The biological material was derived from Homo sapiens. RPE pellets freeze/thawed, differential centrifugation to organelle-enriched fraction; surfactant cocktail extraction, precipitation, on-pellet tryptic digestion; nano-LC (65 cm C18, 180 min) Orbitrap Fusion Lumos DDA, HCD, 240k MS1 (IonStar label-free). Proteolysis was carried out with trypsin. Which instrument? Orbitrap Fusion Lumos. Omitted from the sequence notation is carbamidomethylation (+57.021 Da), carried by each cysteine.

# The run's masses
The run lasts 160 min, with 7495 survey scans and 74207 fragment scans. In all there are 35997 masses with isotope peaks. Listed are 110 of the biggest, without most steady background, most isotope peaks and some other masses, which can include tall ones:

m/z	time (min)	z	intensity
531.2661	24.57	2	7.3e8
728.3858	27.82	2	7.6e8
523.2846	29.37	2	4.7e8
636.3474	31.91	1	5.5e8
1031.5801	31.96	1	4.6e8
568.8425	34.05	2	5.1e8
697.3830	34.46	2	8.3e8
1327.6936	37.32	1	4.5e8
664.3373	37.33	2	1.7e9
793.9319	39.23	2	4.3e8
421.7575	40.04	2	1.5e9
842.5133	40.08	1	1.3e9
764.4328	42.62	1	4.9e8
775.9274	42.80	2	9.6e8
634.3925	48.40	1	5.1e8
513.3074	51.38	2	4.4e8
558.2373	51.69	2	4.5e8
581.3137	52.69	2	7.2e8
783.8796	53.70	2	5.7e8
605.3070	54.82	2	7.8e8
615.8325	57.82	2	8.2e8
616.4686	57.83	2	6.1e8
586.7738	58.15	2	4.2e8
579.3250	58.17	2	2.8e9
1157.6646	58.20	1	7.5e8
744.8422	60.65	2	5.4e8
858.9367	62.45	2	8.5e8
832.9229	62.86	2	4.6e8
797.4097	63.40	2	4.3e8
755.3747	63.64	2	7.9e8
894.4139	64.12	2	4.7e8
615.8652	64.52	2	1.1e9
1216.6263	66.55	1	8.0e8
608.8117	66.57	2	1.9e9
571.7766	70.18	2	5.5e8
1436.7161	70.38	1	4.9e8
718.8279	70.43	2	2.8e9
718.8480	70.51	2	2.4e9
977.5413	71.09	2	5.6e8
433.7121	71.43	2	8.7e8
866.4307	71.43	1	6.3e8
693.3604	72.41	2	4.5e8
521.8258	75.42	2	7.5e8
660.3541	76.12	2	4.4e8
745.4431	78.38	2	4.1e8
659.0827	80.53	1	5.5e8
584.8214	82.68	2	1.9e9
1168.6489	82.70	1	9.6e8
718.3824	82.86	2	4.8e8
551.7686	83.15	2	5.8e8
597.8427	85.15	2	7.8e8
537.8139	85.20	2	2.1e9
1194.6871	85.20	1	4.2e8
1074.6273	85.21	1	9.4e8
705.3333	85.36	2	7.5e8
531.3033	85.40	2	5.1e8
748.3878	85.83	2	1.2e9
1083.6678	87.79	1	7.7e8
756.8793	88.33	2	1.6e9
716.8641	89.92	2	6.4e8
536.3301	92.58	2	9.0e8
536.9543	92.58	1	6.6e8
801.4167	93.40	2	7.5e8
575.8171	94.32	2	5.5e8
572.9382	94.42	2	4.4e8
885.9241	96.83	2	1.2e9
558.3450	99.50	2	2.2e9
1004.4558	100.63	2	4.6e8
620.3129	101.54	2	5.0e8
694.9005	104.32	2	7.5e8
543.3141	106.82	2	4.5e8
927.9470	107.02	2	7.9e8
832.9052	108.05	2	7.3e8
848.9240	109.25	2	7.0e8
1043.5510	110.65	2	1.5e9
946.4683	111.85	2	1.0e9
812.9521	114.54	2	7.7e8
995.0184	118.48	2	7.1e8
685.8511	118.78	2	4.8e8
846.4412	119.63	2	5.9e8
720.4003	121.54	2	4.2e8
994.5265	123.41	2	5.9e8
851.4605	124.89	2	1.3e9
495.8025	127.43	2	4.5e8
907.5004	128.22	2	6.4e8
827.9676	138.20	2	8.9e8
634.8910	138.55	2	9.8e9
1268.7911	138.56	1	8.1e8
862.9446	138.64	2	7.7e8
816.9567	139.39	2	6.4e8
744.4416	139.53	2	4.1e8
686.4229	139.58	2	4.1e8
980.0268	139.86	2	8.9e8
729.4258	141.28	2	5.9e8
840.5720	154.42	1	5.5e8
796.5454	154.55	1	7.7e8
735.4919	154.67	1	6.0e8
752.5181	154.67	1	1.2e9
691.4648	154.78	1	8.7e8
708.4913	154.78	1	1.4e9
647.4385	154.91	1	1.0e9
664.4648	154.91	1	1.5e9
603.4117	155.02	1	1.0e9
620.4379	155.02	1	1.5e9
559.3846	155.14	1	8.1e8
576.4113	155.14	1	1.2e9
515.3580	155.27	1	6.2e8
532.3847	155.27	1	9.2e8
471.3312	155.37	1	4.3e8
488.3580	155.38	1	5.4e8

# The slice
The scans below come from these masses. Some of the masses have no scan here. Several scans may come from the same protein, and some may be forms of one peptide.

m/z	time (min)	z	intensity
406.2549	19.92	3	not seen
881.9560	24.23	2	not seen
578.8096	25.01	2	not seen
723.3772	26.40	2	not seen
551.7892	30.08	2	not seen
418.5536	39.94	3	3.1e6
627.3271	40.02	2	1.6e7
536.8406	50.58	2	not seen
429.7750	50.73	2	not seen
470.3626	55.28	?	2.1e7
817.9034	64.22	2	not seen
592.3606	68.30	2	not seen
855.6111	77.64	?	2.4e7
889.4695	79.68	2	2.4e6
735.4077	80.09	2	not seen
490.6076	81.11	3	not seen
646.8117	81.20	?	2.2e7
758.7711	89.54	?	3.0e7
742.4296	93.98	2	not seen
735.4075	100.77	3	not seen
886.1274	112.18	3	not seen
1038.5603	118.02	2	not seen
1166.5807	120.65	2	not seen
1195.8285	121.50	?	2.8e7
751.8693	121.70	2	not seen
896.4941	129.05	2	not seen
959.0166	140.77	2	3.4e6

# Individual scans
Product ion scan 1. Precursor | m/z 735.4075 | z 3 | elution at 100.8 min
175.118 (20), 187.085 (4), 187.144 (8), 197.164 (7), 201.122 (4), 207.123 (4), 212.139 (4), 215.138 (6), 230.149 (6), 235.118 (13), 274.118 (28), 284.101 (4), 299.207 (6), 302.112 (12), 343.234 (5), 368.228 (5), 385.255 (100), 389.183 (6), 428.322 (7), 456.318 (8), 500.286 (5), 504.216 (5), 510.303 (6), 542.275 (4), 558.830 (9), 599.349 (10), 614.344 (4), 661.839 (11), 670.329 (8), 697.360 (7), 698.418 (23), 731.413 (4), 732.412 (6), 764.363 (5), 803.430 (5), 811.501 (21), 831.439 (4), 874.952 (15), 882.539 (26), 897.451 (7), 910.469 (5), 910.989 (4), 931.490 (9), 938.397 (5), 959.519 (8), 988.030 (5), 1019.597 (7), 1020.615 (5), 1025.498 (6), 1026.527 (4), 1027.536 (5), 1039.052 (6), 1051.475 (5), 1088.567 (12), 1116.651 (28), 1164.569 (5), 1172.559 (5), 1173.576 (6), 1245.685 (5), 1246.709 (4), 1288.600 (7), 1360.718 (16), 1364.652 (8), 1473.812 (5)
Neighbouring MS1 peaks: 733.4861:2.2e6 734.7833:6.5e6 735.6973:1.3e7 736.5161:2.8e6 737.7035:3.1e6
Fragment matches:
175.118 y1
187.144 TL-28 internal
201.122 IS internal
207.123 PH-28 internal
212.139 b2-18
215.138 TL internal
230.149 b2
235.118 PH internal
343.234 b3
368.228 y3-17
385.255 y3
389.183 ISGM internal
428.322 a4
456.318 b4
500.286 y4
510.303 y9^2
558.830 y10^2
599.349 y5
614.344 y11-18^2
661.839 b12^2
697.360 b13^2
698.418 y6
731.413 b7
803.430 b15^2
811.501 y7
831.439 y15^2
874.952 y16^2
882.539 y8
910.469 b17^2
931.490 y17^2
959.519 b9
988.030 y18^2
1019.597 y9
1088.567 b10
1116.651 y10
1245.685 y11
1360.718 y12
1473.812 y13
Proposed peptide: KTLISGMIDEPHAIVVDPLR
Match probability: 99%

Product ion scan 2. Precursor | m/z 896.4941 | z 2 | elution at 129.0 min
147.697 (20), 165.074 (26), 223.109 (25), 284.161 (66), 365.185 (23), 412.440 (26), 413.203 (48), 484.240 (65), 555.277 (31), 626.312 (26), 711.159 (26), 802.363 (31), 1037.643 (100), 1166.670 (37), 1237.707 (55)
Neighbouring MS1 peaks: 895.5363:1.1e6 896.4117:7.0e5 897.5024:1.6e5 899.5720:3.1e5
Fragment matches:
284.161 b3
413.203 b4
484.240 b5
555.277 b6
626.312 b7
1037.643 y11
1166.670 y12
1237.707 y13
Proposed peptide: (ac)-AAVEAAAEPVTVVAAVGPK
Match probability: 90%

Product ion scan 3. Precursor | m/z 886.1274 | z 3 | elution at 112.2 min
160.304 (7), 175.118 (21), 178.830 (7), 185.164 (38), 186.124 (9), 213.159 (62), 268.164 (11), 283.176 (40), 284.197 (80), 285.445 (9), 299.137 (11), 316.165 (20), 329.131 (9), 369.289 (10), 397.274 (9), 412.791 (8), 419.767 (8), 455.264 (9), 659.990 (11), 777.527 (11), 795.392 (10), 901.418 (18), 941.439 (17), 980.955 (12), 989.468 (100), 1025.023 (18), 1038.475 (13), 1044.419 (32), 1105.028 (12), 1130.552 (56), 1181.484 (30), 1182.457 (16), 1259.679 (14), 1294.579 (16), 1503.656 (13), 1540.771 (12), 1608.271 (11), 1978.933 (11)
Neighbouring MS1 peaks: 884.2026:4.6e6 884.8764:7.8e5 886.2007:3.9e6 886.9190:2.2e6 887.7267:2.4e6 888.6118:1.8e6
Fragment matches:
175.118 y1
185.164 a2
186.124 GK internal
213.159 b2
268.164 LPG internal
283.176 PGK internal
284.197 b3
397.274 b4
455.264 PPFL internal
980.955 y16-17^2
989.468 y16^2
1044.419 y8
1130.552 y19^2
1181.484 y9
1294.579 y10
Proposed peptide: VLALPGKPPFLTQLHSCFQTMDR
Match probability: 90%

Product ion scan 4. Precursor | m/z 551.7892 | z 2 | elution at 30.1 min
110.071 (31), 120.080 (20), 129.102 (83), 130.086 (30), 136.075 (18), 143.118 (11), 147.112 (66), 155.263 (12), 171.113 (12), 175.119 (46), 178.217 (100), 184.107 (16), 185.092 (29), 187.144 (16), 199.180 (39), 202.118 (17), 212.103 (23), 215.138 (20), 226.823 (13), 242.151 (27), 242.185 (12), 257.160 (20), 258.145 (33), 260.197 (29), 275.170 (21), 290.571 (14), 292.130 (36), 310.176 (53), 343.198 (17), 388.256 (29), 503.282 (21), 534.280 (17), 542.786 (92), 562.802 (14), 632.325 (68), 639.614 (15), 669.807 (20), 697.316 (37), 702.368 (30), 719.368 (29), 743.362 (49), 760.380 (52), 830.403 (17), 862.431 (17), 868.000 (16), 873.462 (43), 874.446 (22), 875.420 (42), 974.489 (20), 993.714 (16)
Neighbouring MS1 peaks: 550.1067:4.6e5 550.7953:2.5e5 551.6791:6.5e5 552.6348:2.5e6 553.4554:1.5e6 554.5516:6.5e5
Fragment matches:
129.102 y1-18
130.086 y1-17
147.112 y1
202.118 a2
212.103 b2-18
257.160 y2-18
258.145 y2-17
275.170 y2
343.198 b3
388.256 y3
503.282 y4
542.786 precursor-18^2
632.325 y5
697.316 b6-18
743.362 y6-17
760.380 y6
873.462 y7
Proposed peptide: QTLQEDLQK
Match probability: 99%

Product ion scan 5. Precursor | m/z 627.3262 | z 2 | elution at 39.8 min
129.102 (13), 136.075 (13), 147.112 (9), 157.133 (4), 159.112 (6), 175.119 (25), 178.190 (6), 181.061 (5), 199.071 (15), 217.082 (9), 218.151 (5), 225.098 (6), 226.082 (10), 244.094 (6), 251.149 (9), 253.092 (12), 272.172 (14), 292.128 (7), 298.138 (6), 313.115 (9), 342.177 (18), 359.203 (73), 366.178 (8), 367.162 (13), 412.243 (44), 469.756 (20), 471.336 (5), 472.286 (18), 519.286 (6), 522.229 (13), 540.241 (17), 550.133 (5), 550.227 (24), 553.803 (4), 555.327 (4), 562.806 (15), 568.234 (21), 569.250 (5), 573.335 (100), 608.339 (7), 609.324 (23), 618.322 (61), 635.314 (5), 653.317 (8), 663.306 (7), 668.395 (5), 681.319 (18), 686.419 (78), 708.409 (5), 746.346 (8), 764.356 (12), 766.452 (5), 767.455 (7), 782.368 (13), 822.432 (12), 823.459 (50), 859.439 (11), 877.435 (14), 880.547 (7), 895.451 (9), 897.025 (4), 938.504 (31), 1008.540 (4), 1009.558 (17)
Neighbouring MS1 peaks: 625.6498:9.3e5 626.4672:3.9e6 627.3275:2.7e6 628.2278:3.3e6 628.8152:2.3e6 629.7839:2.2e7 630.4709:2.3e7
Fragment matches:
175.119 y1
199.071 b2-18
217.082 b2
225.098 DH-28 internal
251.149 HL internal
253.092 DH internal
298.138 b3-18
342.177 y3-17
359.203 y3
366.178 DHL internal
412.243 y7^2
469.756 y8^2
472.286 y4
519.286 y9^2
540.241 a5
550.227 b5-18
553.803 y10-18^2
555.327 y5-18
562.806 y10^2
568.234 b5
573.335 y5
618.322 precursor-18^2
663.306 b6-18
681.319 b6
686.419 y6
764.356 b7-18
782.368 b7
877.435 b8-18
895.451 b8
938.504 y8
Proposed peptide: ESVDHLTIPSR
Match probability: 99%

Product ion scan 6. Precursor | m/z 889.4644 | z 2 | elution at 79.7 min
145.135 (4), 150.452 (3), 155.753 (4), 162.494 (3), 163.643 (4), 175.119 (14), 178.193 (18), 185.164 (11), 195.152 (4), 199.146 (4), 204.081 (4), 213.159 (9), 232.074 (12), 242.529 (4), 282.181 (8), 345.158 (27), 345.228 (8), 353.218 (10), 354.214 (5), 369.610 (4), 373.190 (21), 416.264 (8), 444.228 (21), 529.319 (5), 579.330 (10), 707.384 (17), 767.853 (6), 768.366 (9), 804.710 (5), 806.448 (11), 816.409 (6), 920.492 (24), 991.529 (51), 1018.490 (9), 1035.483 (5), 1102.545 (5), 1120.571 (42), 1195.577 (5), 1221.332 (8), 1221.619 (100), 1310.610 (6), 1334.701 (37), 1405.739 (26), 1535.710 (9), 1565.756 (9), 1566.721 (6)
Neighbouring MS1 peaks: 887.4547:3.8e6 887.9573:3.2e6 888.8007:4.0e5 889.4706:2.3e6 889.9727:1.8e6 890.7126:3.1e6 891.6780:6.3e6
Fragment matches:
175.119 y1
185.164 a2
195.152 b2-18
204.081 CA-28 internal
213.159 b2
232.074 CA internal
345.158 LCA internal
345.228 y3
373.190 b3
416.264 y4
444.228 b4
579.330 y5
707.384 y6
806.448 y7
920.492 y8
991.529 y9
1120.571 y10
1221.619 y11
1334.701 y12
1405.739 y13
1565.756 y14
Proposed peptide: VLCALTEANVQYAAVR
Match probability: 99%

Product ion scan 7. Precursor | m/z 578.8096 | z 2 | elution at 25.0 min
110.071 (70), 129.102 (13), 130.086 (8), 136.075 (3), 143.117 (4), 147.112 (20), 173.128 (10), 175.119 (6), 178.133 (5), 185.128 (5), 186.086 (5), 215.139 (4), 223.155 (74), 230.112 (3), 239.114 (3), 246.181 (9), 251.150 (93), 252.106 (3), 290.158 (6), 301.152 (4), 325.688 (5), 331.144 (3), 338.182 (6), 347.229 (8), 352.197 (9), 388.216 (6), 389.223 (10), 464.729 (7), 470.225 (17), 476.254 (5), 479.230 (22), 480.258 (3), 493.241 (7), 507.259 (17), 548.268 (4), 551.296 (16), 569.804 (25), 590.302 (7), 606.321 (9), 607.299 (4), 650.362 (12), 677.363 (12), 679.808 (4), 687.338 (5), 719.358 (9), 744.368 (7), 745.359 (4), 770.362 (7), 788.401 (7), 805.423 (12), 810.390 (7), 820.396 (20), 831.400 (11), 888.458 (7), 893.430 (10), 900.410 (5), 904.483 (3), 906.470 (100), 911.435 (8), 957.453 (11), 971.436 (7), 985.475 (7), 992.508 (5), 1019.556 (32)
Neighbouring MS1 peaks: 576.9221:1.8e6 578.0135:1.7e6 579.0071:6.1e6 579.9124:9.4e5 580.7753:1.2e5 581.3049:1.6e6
Fragment matches:
110.071 imm H
129.102 y1-18
130.086 y1-17
147.112 y1
215.139 LT internal
223.155 a2
230.112 TQ internal
246.181 y2
251.150 b2
301.152 TQA internal
325.688 b6^2
331.144 AVC internal
347.229 y3
352.197 b3
480.258 b4
507.259 y4
551.296 b5
569.804 precursor-18^2
606.321 y5
650.362 b6
677.363 y6
788.401 y7-17
805.423 y7
810.390 b7
888.458 y8-18
893.430 b8-18
906.470 y8
911.435 b8
1019.556 y9
Proposed peptide: HLTQAVCTVK
Match probability: 99%

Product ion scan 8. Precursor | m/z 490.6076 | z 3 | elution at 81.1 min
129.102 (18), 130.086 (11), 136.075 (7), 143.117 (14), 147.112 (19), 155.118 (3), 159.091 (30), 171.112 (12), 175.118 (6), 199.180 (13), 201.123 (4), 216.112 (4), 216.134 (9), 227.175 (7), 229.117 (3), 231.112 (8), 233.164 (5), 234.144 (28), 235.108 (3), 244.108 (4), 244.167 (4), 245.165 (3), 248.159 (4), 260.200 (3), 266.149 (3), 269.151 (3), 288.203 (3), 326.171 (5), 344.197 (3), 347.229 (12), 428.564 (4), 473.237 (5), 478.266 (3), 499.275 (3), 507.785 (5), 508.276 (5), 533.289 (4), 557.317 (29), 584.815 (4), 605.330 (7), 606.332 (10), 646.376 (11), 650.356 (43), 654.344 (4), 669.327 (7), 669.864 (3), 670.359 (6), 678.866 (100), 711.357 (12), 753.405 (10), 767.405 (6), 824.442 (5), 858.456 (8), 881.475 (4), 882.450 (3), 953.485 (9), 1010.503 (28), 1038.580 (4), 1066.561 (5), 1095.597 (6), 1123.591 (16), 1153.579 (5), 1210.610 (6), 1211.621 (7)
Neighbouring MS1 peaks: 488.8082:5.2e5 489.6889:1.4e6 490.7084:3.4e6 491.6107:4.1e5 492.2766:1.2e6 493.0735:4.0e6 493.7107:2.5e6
Fragment matches:
129.102 y1-18
130.086 y1-17
143.117 a2
147.112 y1
159.091 imm W
171.112 b2
201.123 LS internal
216.112 GW-28 internal
216.134 y2-18
229.117 DL internal
234.144 y2
244.108 GW internal
326.171 PDL internal
347.229 y3
499.275 y9-17^2
507.785 y9^2
533.289 y5
557.317 y10^2
646.376 y6
650.356 y11^2
669.864 y12-18^2
670.359 y12-17^2
678.866 y12^2
824.442 b7
858.456 y8
1095.597 a10
1123.591 b10
Proposed peptide: LGWVRPDLGELSK
Match probability: 99%

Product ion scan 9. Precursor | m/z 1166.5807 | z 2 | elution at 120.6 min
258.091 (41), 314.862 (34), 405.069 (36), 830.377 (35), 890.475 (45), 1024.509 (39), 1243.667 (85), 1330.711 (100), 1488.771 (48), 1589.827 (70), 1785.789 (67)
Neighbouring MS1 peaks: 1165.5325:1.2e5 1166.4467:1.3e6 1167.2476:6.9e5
Fragment matches:
258.091 PC internal
890.475 y8
1243.667 y11
1330.711 y12
1488.771 y14
1589.827 y15
Proposed peptide: GEVPCTVTSASPLE(me)EATLSELK
Match probability: 35%

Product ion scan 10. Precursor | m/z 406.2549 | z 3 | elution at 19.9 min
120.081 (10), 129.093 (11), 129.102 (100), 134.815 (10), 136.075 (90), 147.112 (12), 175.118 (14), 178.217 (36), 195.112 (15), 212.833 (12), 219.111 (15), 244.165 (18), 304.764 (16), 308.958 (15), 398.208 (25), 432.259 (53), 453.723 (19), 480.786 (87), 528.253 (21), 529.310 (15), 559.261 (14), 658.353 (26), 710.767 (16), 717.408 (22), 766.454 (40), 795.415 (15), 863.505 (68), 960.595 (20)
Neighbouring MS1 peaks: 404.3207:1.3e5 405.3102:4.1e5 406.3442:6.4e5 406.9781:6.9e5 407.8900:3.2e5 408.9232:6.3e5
Fragment matches:
129.102 b2^2
147.112 y1
195.112 PP internal
244.165 y2
432.259 y8^2
480.786 y9^2
766.454 y7
863.505 y8
Proposed peptide: KKPPPRPTAPK
Match probability: 99%

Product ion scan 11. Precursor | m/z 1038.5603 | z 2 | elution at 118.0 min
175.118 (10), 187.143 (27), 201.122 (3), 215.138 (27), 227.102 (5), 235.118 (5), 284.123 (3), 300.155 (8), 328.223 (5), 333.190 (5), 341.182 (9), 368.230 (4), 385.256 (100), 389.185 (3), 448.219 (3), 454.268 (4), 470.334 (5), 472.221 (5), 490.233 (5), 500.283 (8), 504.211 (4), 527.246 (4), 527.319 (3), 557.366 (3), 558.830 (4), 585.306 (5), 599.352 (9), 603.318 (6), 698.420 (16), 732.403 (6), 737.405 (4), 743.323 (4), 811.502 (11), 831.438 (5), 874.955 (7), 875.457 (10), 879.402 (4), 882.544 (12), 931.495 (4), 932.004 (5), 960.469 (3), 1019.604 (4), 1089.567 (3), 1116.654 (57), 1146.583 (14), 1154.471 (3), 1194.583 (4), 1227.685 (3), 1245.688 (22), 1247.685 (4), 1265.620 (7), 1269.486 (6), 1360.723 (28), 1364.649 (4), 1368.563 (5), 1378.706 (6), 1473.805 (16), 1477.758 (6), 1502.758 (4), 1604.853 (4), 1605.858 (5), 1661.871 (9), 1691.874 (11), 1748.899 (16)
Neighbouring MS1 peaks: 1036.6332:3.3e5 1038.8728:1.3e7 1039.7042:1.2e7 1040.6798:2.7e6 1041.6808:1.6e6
Against scan 1, the neutral mass is about 128.09 Da lighter. Recurring here: scan 1's y9, y10, y10^2, y11, y12, y13, y16^2 and y17^2. Moved by the same mass: that scan's b3 to 215.138 (b2 here), b4 to 328.223 (b3 here), b7 to 603.318 (b6 here), b9 to 831.438 (b8 here), b10 to 960.469 (b9 here).
Fragment matches:
175.118 y1
187.143 a2
201.122 IS internal
215.138 b2
227.102 EP internal
235.118 PH internal
328.223 b3
368.230 y3-17
385.256 y3
389.185 ISGM internal
454.268 b5-18
500.283 y4
558.830 y10^2
585.306 b6-18
599.352 y5
603.318 b6
698.420 y6
737.405 y13^2
811.502 y7
831.438 b8
874.955 y16^2
875.457 y16^2 isotope
882.544 y8
931.495 y17^2
932.004 y17^2 isotope
960.469 b9
1019.604 y9
1116.654 y10
1194.583 b11
1227.685 y11-18
1245.688 y11
1265.620 b12
1360.723 y12
1378.706 b13
1473.805 y13
1477.758 b14
1604.853 y14
1605.858 y14 isotope
1661.871 y15
1691.874 b16
1748.899 y16
Proposed peptide: TLISGMIDEPHAIVVDPLR
Match probability: 99%
Probable co-eluting peptide: AIDIYEQVGTNAMDSPLLK [z=2] - b3 300.155, y4 470.334, y5 557.366, y10 1089.567, y11 1146.583, y14 1502.758

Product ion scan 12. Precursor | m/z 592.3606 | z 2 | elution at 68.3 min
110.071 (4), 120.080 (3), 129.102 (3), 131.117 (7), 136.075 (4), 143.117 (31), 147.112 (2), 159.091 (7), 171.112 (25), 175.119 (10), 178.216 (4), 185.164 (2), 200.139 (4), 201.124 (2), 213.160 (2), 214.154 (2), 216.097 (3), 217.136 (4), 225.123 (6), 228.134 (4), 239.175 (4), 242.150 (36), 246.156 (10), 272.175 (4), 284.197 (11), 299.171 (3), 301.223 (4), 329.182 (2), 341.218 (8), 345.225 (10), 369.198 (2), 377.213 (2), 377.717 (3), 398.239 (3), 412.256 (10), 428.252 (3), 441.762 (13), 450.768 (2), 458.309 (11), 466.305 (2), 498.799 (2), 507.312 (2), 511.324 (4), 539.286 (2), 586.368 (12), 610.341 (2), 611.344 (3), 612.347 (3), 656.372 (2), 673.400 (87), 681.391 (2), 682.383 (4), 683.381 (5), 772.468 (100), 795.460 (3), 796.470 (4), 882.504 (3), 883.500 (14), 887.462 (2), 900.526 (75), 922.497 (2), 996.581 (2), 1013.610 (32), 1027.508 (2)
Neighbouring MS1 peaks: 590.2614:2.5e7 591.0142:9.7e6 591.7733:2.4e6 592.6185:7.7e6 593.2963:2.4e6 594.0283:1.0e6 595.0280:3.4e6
Fragment matches:
143.117 a2
171.112 b2
175.119 y1
185.164 VI-28 internal
200.139 QV-28 internal
213.160 VI internal
214.154 IQ-28 internal
216.097 SQ internal
228.134 QV internal
242.150 IQ internal
246.156 y2
284.197 b3
329.182 SQI internal
341.218 VIQ internal
345.225 y3
412.256 b4
428.252 IQVS internal
441.762 y8-18^2
450.768 y8^2
458.309 y4
498.799 y9-17^2
507.312 y9^2
511.324 b5
586.368 y5
656.372 y6-17
673.400 y6
772.468 y7
883.500 y8-17
900.526 y8
996.581 y9-17
1013.610 y9
Proposed peptide: AVIQVSQIVAR
Match probability: 99%

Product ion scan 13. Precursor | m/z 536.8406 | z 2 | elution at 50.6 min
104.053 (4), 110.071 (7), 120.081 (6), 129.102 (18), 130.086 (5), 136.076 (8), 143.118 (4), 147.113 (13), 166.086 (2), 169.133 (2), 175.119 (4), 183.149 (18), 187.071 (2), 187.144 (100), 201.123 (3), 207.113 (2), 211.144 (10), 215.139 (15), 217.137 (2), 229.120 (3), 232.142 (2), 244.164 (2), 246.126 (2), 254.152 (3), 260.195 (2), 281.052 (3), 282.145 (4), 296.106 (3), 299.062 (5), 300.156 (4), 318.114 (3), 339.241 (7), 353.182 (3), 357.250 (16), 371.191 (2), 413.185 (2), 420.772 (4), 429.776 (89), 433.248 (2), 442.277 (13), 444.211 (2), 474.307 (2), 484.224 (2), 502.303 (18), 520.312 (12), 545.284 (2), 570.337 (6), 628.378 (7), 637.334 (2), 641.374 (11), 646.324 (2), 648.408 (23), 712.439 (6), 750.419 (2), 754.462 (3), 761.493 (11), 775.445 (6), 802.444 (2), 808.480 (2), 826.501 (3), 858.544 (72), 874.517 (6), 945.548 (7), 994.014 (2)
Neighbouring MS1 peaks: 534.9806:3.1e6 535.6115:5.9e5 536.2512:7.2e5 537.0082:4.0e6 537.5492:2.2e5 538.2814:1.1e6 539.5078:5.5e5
Fragment matches:
129.102 y1-18
130.086 y1-17
136.076 imm Y
147.113 y1
183.149 IP-28 internal
187.144 a2
211.144 IP internal
215.139 b2
260.195 y2
339.241 y3-18
357.250 y3
429.776 y7^2
502.303 y4-18
520.312 y4
648.408 y5
712.439 PIKYPL internal
761.493 y6
858.544 y7
Proposed peptide: TIPIKYPLK
Match probability: 99%

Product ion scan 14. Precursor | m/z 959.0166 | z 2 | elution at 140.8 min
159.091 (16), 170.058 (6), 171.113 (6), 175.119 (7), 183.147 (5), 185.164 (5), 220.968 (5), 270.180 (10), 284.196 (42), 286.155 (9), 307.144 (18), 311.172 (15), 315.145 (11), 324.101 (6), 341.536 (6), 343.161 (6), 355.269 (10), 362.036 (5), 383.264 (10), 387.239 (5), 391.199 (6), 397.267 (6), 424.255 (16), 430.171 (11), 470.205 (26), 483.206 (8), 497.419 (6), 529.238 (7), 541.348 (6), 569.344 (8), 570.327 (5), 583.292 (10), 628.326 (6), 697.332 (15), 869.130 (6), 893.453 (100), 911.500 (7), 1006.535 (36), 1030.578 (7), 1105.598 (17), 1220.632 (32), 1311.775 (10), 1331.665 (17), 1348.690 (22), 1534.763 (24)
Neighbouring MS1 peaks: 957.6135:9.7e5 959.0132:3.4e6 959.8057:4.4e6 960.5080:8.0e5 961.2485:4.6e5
Fragment matches:
159.091 imm W
171.113 b2
270.180 GIV internal
284.196 b3
286.155 VW internal
307.144 y2
311.172 PVN internal
315.145 WQ internal
324.101 YC internal
343.161 QDV internal
355.269 a4
383.264 b4
391.199 NIY internal
424.255 LPVN internal
430.171 WQD internal
470.205 y3
529.238 VWQD internal
541.348 a5
569.344 b5
583.292 y4
697.332 y5
893.453 y7
911.500 b8
1006.535 y8
1105.598 y9
1220.632 y10
1331.665 y11-17
1348.690 y11
1534.763 y12
Proposed peptide: LGIVWQDVLPVNIYCK
Match probability: 99%

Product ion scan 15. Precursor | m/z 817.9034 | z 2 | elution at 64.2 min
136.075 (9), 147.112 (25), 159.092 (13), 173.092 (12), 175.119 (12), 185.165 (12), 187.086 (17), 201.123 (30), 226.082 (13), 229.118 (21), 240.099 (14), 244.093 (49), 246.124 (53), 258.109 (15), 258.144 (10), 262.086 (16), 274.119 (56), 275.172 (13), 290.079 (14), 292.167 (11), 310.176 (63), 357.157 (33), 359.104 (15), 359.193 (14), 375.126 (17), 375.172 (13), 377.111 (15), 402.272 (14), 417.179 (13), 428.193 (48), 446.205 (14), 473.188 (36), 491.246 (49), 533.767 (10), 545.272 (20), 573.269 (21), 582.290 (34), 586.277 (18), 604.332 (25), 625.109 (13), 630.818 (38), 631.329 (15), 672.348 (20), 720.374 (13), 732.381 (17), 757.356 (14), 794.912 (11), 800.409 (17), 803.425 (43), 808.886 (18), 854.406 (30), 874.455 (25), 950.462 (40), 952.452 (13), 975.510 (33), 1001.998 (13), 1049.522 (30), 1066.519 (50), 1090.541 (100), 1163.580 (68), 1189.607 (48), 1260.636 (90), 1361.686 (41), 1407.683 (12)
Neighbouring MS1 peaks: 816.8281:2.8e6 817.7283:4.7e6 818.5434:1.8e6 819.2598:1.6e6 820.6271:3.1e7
Fragment matches:
147.112 y1
159.092 imm W
173.092 TA internal
201.123 IS internal
240.099 EQ-18 internal
246.124 a2
258.109 EQ internal
258.144 y2-17
274.119 b2
275.172 y2
357.157 b3-18
375.172 b3
428.193 b4-18
446.205 b4
491.246 y4
545.272 b5
604.332 y5
630.818 y12^2
672.348 y13-18^2
732.381 y6
803.425 y7
808.886 precursor-18^2
874.455 y8
975.510 y9
1090.541 y10
1189.607 y11
1260.636 y12
1361.686 y13
Proposed peptide: SWTAVDTAAQISEQK
Match probability: 99%

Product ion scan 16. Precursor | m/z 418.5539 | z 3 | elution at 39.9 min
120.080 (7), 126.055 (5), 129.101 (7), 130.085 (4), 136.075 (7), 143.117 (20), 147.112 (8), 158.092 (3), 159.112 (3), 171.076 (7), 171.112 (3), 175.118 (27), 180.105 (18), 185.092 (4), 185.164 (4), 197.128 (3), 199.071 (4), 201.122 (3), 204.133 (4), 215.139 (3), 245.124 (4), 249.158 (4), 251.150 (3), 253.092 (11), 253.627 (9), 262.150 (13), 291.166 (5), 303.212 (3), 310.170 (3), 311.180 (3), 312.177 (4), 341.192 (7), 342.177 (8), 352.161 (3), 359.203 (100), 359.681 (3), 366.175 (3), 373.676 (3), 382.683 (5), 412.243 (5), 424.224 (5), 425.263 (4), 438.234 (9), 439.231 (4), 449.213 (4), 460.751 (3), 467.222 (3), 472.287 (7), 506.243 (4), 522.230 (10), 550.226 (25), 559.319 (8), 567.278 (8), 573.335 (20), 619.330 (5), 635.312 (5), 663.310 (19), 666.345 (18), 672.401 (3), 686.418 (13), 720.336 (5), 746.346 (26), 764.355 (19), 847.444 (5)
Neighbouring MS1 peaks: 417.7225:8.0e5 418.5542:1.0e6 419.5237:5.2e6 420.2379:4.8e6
Same neutral mass as scan 5, in a different charge state and at about the same time. Recurring here: scan 5's y1, y3, y4, y5, y6 and y7^2.
Fragment matches:
158.092 y1-17
175.118 y1
180.105 y3^2
185.092 PS internal
197.128 LT-18 internal
199.071 b2-18
215.139 LT internal
245.124 y2-17
251.150 HL internal
253.092 DH internal
262.150 y2
341.192 y3-18
342.177 y3-17
352.161 VDH internal
359.203 y3
366.175 DHL internal
382.683 b7-18^2
412.243 y7^2
460.751 y8-18^2
467.222 DHLT internal
472.287 y4
550.226 b5-18
573.335 y5
663.310 b6-18
686.418 y6
764.355 b7-18
Proposed peptide: ESVDHLTIPSR
Match probability: 99%

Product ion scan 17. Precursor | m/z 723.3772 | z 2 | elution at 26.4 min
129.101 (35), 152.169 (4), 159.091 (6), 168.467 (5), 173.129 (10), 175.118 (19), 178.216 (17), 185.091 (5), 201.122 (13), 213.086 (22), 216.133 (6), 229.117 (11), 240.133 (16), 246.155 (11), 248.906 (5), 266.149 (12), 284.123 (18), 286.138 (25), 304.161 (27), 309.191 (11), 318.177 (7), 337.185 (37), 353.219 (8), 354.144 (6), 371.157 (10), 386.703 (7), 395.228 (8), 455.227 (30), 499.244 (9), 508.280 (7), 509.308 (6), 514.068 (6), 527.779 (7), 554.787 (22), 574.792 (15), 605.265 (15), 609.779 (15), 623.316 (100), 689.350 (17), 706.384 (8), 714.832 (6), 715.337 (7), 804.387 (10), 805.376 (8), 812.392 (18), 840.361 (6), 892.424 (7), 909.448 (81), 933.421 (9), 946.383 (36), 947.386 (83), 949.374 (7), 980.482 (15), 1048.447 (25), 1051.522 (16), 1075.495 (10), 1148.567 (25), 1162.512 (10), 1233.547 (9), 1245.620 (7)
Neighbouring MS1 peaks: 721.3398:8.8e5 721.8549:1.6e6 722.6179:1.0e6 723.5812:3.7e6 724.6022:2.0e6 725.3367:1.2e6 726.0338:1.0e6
Fragment matches:
173.129 a2
201.122 b2
240.133 PAA internal
266.149 PPA internal
337.185 PPAA internal
395.228 b4
455.227 y8^2
574.792 y11^2
623.316 y12^2
715.337 y6
812.392 y7
892.424 y8-17
909.448 y8
980.482 y9
1051.522 y10
1148.567 y11
1245.620 y12
Proposed peptide: SLPPAAPPTTSNRH
Match probability: 99%

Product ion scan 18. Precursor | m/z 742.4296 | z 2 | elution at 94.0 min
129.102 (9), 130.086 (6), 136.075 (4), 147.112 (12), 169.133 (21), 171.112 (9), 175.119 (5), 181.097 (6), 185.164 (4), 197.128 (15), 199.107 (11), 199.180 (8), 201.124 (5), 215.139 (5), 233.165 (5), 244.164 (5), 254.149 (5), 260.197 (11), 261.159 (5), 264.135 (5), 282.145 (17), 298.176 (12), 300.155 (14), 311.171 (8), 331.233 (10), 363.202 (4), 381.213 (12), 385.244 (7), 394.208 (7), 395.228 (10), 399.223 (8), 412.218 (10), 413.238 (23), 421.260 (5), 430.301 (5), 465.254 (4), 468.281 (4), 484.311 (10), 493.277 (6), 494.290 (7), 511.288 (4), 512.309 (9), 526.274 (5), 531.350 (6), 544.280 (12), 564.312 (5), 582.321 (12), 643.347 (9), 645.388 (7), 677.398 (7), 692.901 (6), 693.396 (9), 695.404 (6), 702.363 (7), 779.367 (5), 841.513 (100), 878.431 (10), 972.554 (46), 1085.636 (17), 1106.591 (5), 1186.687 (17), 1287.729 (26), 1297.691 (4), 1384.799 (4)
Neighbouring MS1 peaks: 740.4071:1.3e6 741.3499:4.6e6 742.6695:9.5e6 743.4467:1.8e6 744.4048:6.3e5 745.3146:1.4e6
Fragment matches:
129.102 y1-18
130.086 y1-17
147.112 y1
169.133 a2
171.112 VA internal
181.097 PT-18 internal
197.128 b2
199.107 PT internal
201.124 TV internal
215.139 TL internal
260.197 y2
282.145 PTT-18 internal
298.176 b3
300.155 PTT internal
311.171 PVN internal
331.233 y3
381.213 b4-18
385.244 TVAL internal
399.223 b4
412.218 PVNT internal
413.238 PTTL internal
421.260 y8^2
430.301 y4
484.311 a5
511.288 PVNTV internal
512.309 b5
531.350 y5
544.280 PTTLM internal
582.321 PVNTVA internal
643.347 b6
645.388 y6
692.901 y13^2
693.396 y13^2 isotope
841.513 y8
972.554 y9
1085.636 y10
1186.687 y11
1287.729 y12
Proposed peptide: VPTTLMPVNTVALK
Match probability: 99%

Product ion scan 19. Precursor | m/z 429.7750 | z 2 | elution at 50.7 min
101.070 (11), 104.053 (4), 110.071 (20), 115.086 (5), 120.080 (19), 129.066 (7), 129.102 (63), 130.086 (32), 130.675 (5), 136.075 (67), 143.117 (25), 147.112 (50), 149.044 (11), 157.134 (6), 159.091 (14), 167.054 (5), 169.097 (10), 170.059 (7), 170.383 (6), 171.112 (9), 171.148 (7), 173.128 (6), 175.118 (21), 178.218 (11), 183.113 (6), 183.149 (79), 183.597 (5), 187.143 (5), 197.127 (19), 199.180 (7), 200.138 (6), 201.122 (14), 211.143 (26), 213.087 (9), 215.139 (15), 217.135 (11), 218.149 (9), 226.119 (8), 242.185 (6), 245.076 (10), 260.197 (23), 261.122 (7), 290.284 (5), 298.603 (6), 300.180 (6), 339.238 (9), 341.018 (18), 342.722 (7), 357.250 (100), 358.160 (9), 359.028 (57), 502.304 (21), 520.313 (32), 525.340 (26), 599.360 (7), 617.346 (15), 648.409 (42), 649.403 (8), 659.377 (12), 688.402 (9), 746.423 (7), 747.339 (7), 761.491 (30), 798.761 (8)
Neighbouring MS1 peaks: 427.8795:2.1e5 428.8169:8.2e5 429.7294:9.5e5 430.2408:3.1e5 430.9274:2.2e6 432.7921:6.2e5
Relative to scan 13, the neutral mass is about 214.13 Da lighter. Recurring here: scan 13's y1, y2, y3, y4, y5 and y6.
Fragment matches:
129.102 y1-18
130.086 y1-17
136.075 imm Y
147.112 y1
183.149 a2
211.143 b2
242.185 y2-18
260.197 y2
261.122 YP internal
300.180 b5^2
339.238 b3
357.250 y3
502.304 b4
520.313 y4
599.360 b5
648.409 y5
761.491 y6
Proposed peptide: PIKYPLK
Match probability: 99%

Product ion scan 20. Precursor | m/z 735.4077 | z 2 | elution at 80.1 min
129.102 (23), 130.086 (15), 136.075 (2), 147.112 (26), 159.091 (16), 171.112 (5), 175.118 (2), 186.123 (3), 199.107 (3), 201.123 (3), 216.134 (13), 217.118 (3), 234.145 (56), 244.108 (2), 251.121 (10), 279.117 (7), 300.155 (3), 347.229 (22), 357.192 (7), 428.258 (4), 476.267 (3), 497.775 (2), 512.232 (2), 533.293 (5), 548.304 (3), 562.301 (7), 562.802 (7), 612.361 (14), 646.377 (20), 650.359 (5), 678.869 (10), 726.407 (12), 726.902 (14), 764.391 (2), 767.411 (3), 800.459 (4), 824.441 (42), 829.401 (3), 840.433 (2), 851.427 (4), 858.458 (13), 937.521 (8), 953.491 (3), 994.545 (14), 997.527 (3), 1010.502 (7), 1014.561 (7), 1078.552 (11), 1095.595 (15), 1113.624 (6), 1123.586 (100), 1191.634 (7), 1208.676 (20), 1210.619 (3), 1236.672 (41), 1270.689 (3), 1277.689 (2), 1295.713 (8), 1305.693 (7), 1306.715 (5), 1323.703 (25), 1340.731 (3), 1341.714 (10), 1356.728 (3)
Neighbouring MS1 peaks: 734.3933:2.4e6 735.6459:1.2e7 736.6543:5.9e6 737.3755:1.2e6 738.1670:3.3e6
The same neutral mass as scan 8, at another charge. The peaks in common include that scan's y1, y2, y3, y5, y6, y8, y11^2 and y12^2.
Fragment matches:
129.102 y1-18
130.086 y1-17
147.112 y1
159.091 imm W
171.112 b2
201.123 LS internal
216.134 y2-18
217.118 y2-17
234.145 y2
244.108 GW internal
300.155 LGE internal
347.229 y3
357.192 b3
476.267 y4
497.775 b9^2
512.232 PDLGE internal
533.293 y5
562.301 b10^2
562.802 b10^2 isotope
612.361 b5
646.377 y6
650.359 y11^2
678.869 y12^2
726.407 precursor-18^2
726.902 precursor-17^2
824.441 b7
858.458 y8
937.521 b8
994.545 b9
997.527 y9-17
1014.561 y9
1095.595 a10
1113.624 y10
1123.586 b10
1208.676 a11
1236.672 b11
1295.713 a12
1305.693 b12-18
1323.703 b12
1356.728 y12
Proposed peptide: LGWVRPDLGELSK
Match probability: 99%

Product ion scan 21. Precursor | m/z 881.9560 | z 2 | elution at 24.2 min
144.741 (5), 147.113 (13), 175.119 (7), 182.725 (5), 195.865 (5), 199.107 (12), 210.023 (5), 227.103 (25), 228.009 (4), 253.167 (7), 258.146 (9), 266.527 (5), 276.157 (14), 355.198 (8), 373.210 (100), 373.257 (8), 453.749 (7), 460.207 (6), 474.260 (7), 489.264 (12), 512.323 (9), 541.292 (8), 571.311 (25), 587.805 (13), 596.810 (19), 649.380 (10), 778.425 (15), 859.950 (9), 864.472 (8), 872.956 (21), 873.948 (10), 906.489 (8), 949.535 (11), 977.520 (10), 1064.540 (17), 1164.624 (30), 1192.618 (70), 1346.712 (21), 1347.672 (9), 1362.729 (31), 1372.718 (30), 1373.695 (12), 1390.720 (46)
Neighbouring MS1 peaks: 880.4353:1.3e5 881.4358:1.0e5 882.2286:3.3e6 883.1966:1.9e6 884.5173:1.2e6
Fragment matches:
147.113 y1
199.107 PT internal
227.103 PE internal
253.167 b2-17
258.146 y2-18
276.157 y2
355.198 y3-18
373.210 y3
453.749 b7^2
474.260 y4
489.264 b8^2
512.323 b4
571.311 y5
587.805 b10-18^2
596.810 b10^2
649.380 b5
778.425 b6
872.956 precursor-18^2
906.489 b7
977.520 b8
1064.540 b9
1164.624 a10
1192.618 b10
1362.729 a12
1372.718 b12-18
1373.695 b12-17
1390.720 b12
Proposed peptide: LRLEHEQASQPTPEK
Match probability: 99%

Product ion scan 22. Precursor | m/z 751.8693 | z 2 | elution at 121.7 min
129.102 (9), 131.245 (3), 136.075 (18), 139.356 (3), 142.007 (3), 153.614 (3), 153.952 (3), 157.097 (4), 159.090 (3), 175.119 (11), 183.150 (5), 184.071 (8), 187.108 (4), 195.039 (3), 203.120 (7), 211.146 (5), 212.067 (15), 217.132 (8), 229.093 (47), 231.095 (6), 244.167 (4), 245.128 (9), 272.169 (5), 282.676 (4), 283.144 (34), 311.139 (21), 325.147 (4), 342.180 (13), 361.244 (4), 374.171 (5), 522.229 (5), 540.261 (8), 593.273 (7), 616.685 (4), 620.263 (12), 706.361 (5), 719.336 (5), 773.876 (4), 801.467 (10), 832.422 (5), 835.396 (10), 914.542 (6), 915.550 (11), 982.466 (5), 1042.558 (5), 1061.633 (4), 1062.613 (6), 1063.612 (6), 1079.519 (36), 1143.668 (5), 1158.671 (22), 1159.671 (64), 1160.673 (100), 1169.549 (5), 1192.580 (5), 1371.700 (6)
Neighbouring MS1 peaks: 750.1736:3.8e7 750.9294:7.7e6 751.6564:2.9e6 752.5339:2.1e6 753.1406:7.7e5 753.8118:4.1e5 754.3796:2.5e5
Fragment matches:
129.102 y1-18
136.075 imm Y
283.144 a2
311.139 b2
374.171 PFE internal
522.229 y4
540.261 y9^2
593.273 y5
706.361 y6
835.396 y7
982.466 y8
1079.519 y9
1192.580 y10
Proposed peptide: YFLPFELACQSK
Match probability: 99%
Probable co-eluting peptide: GVNWAAFHPTMPLIVSGADDR [z=3] - b2 157.097, y1 175.119, y6 620.263, y7 719.336, y10 1042.558, y13 1371.700

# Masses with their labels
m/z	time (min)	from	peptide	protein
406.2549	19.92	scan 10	KKPPPRPTAPK	PTPN23
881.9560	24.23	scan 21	LRLEHEQASQPTPEK	DTNA (or a close relative)
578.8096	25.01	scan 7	HLTQAVCTVK	OSBPL1A
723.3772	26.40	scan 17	SLPPAAPPTTSNRH	LRP1
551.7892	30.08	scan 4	QTLQEDLQK	RUFY2
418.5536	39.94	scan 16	ESVDHLTIPSR	IARS1
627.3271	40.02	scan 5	ESVDHLTIPSR	IARS1
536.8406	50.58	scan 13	TIPIKYPLK	IARS1
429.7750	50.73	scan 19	PIKYPLK	IARS1
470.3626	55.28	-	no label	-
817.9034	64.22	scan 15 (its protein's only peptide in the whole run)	SWTAVDTAAQISEQK	HLA-E (rests on one peptide)
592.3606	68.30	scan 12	AVIQVSQIVAR	DCXR
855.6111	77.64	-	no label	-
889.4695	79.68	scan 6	VLCALTEANVQYAAVR	PTPN23
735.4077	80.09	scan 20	LGWVRPDLGELSK	NDUFA8
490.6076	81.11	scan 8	LGWVRPDLGELSK	NDUFA8
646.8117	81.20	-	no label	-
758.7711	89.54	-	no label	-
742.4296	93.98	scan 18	VPTTLMPVNTVALK	MAVS
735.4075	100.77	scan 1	KTLISGMIDEPHAIVVDPLR	LRP1
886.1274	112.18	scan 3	VLALPGKPPFLTQLHSCFQTMDR	PRKCB
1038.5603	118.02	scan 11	TLISGMIDEPHAIVVDPLR	LRP1
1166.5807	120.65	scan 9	GEVPCTVTSASPLE(me)EATLSELK (only a guess)	ATP5PO, if the peptide is right
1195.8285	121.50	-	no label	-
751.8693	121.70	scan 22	YFLPFELACQSK	ARFGEF2 (or a close relative)
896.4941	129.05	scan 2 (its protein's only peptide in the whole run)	(ac)-AAVEAAAEPVTVVAAVGPK	RUNDC1 (rests on one peptide)
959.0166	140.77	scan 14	LGIVWQDVLPVNIYCK	ZW10

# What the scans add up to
- Scans 1, 11 and 17: 3 peptides of Prolow-density lipoprotein receptor-related protein 1 (LRP1, Q07954). These scans cover residues 3928-3941 and 3993-4012 of its 4544 residues.
- Scans 5, 13, 16 and 19: 3 peptides of Isoleucine--tRNA ligase, cytoplasmic (IARS1, P41252). These scans cover residues 501-511 and 840-848 of its 1262 residues.
- Scans 6 and 10: 2 peptides of Tyrosine-protein phosphatase non-receptor type 23 (PTPN23, Q9H3S7). These scans cover residues 626-641 and 714-724 of its 1636 residues.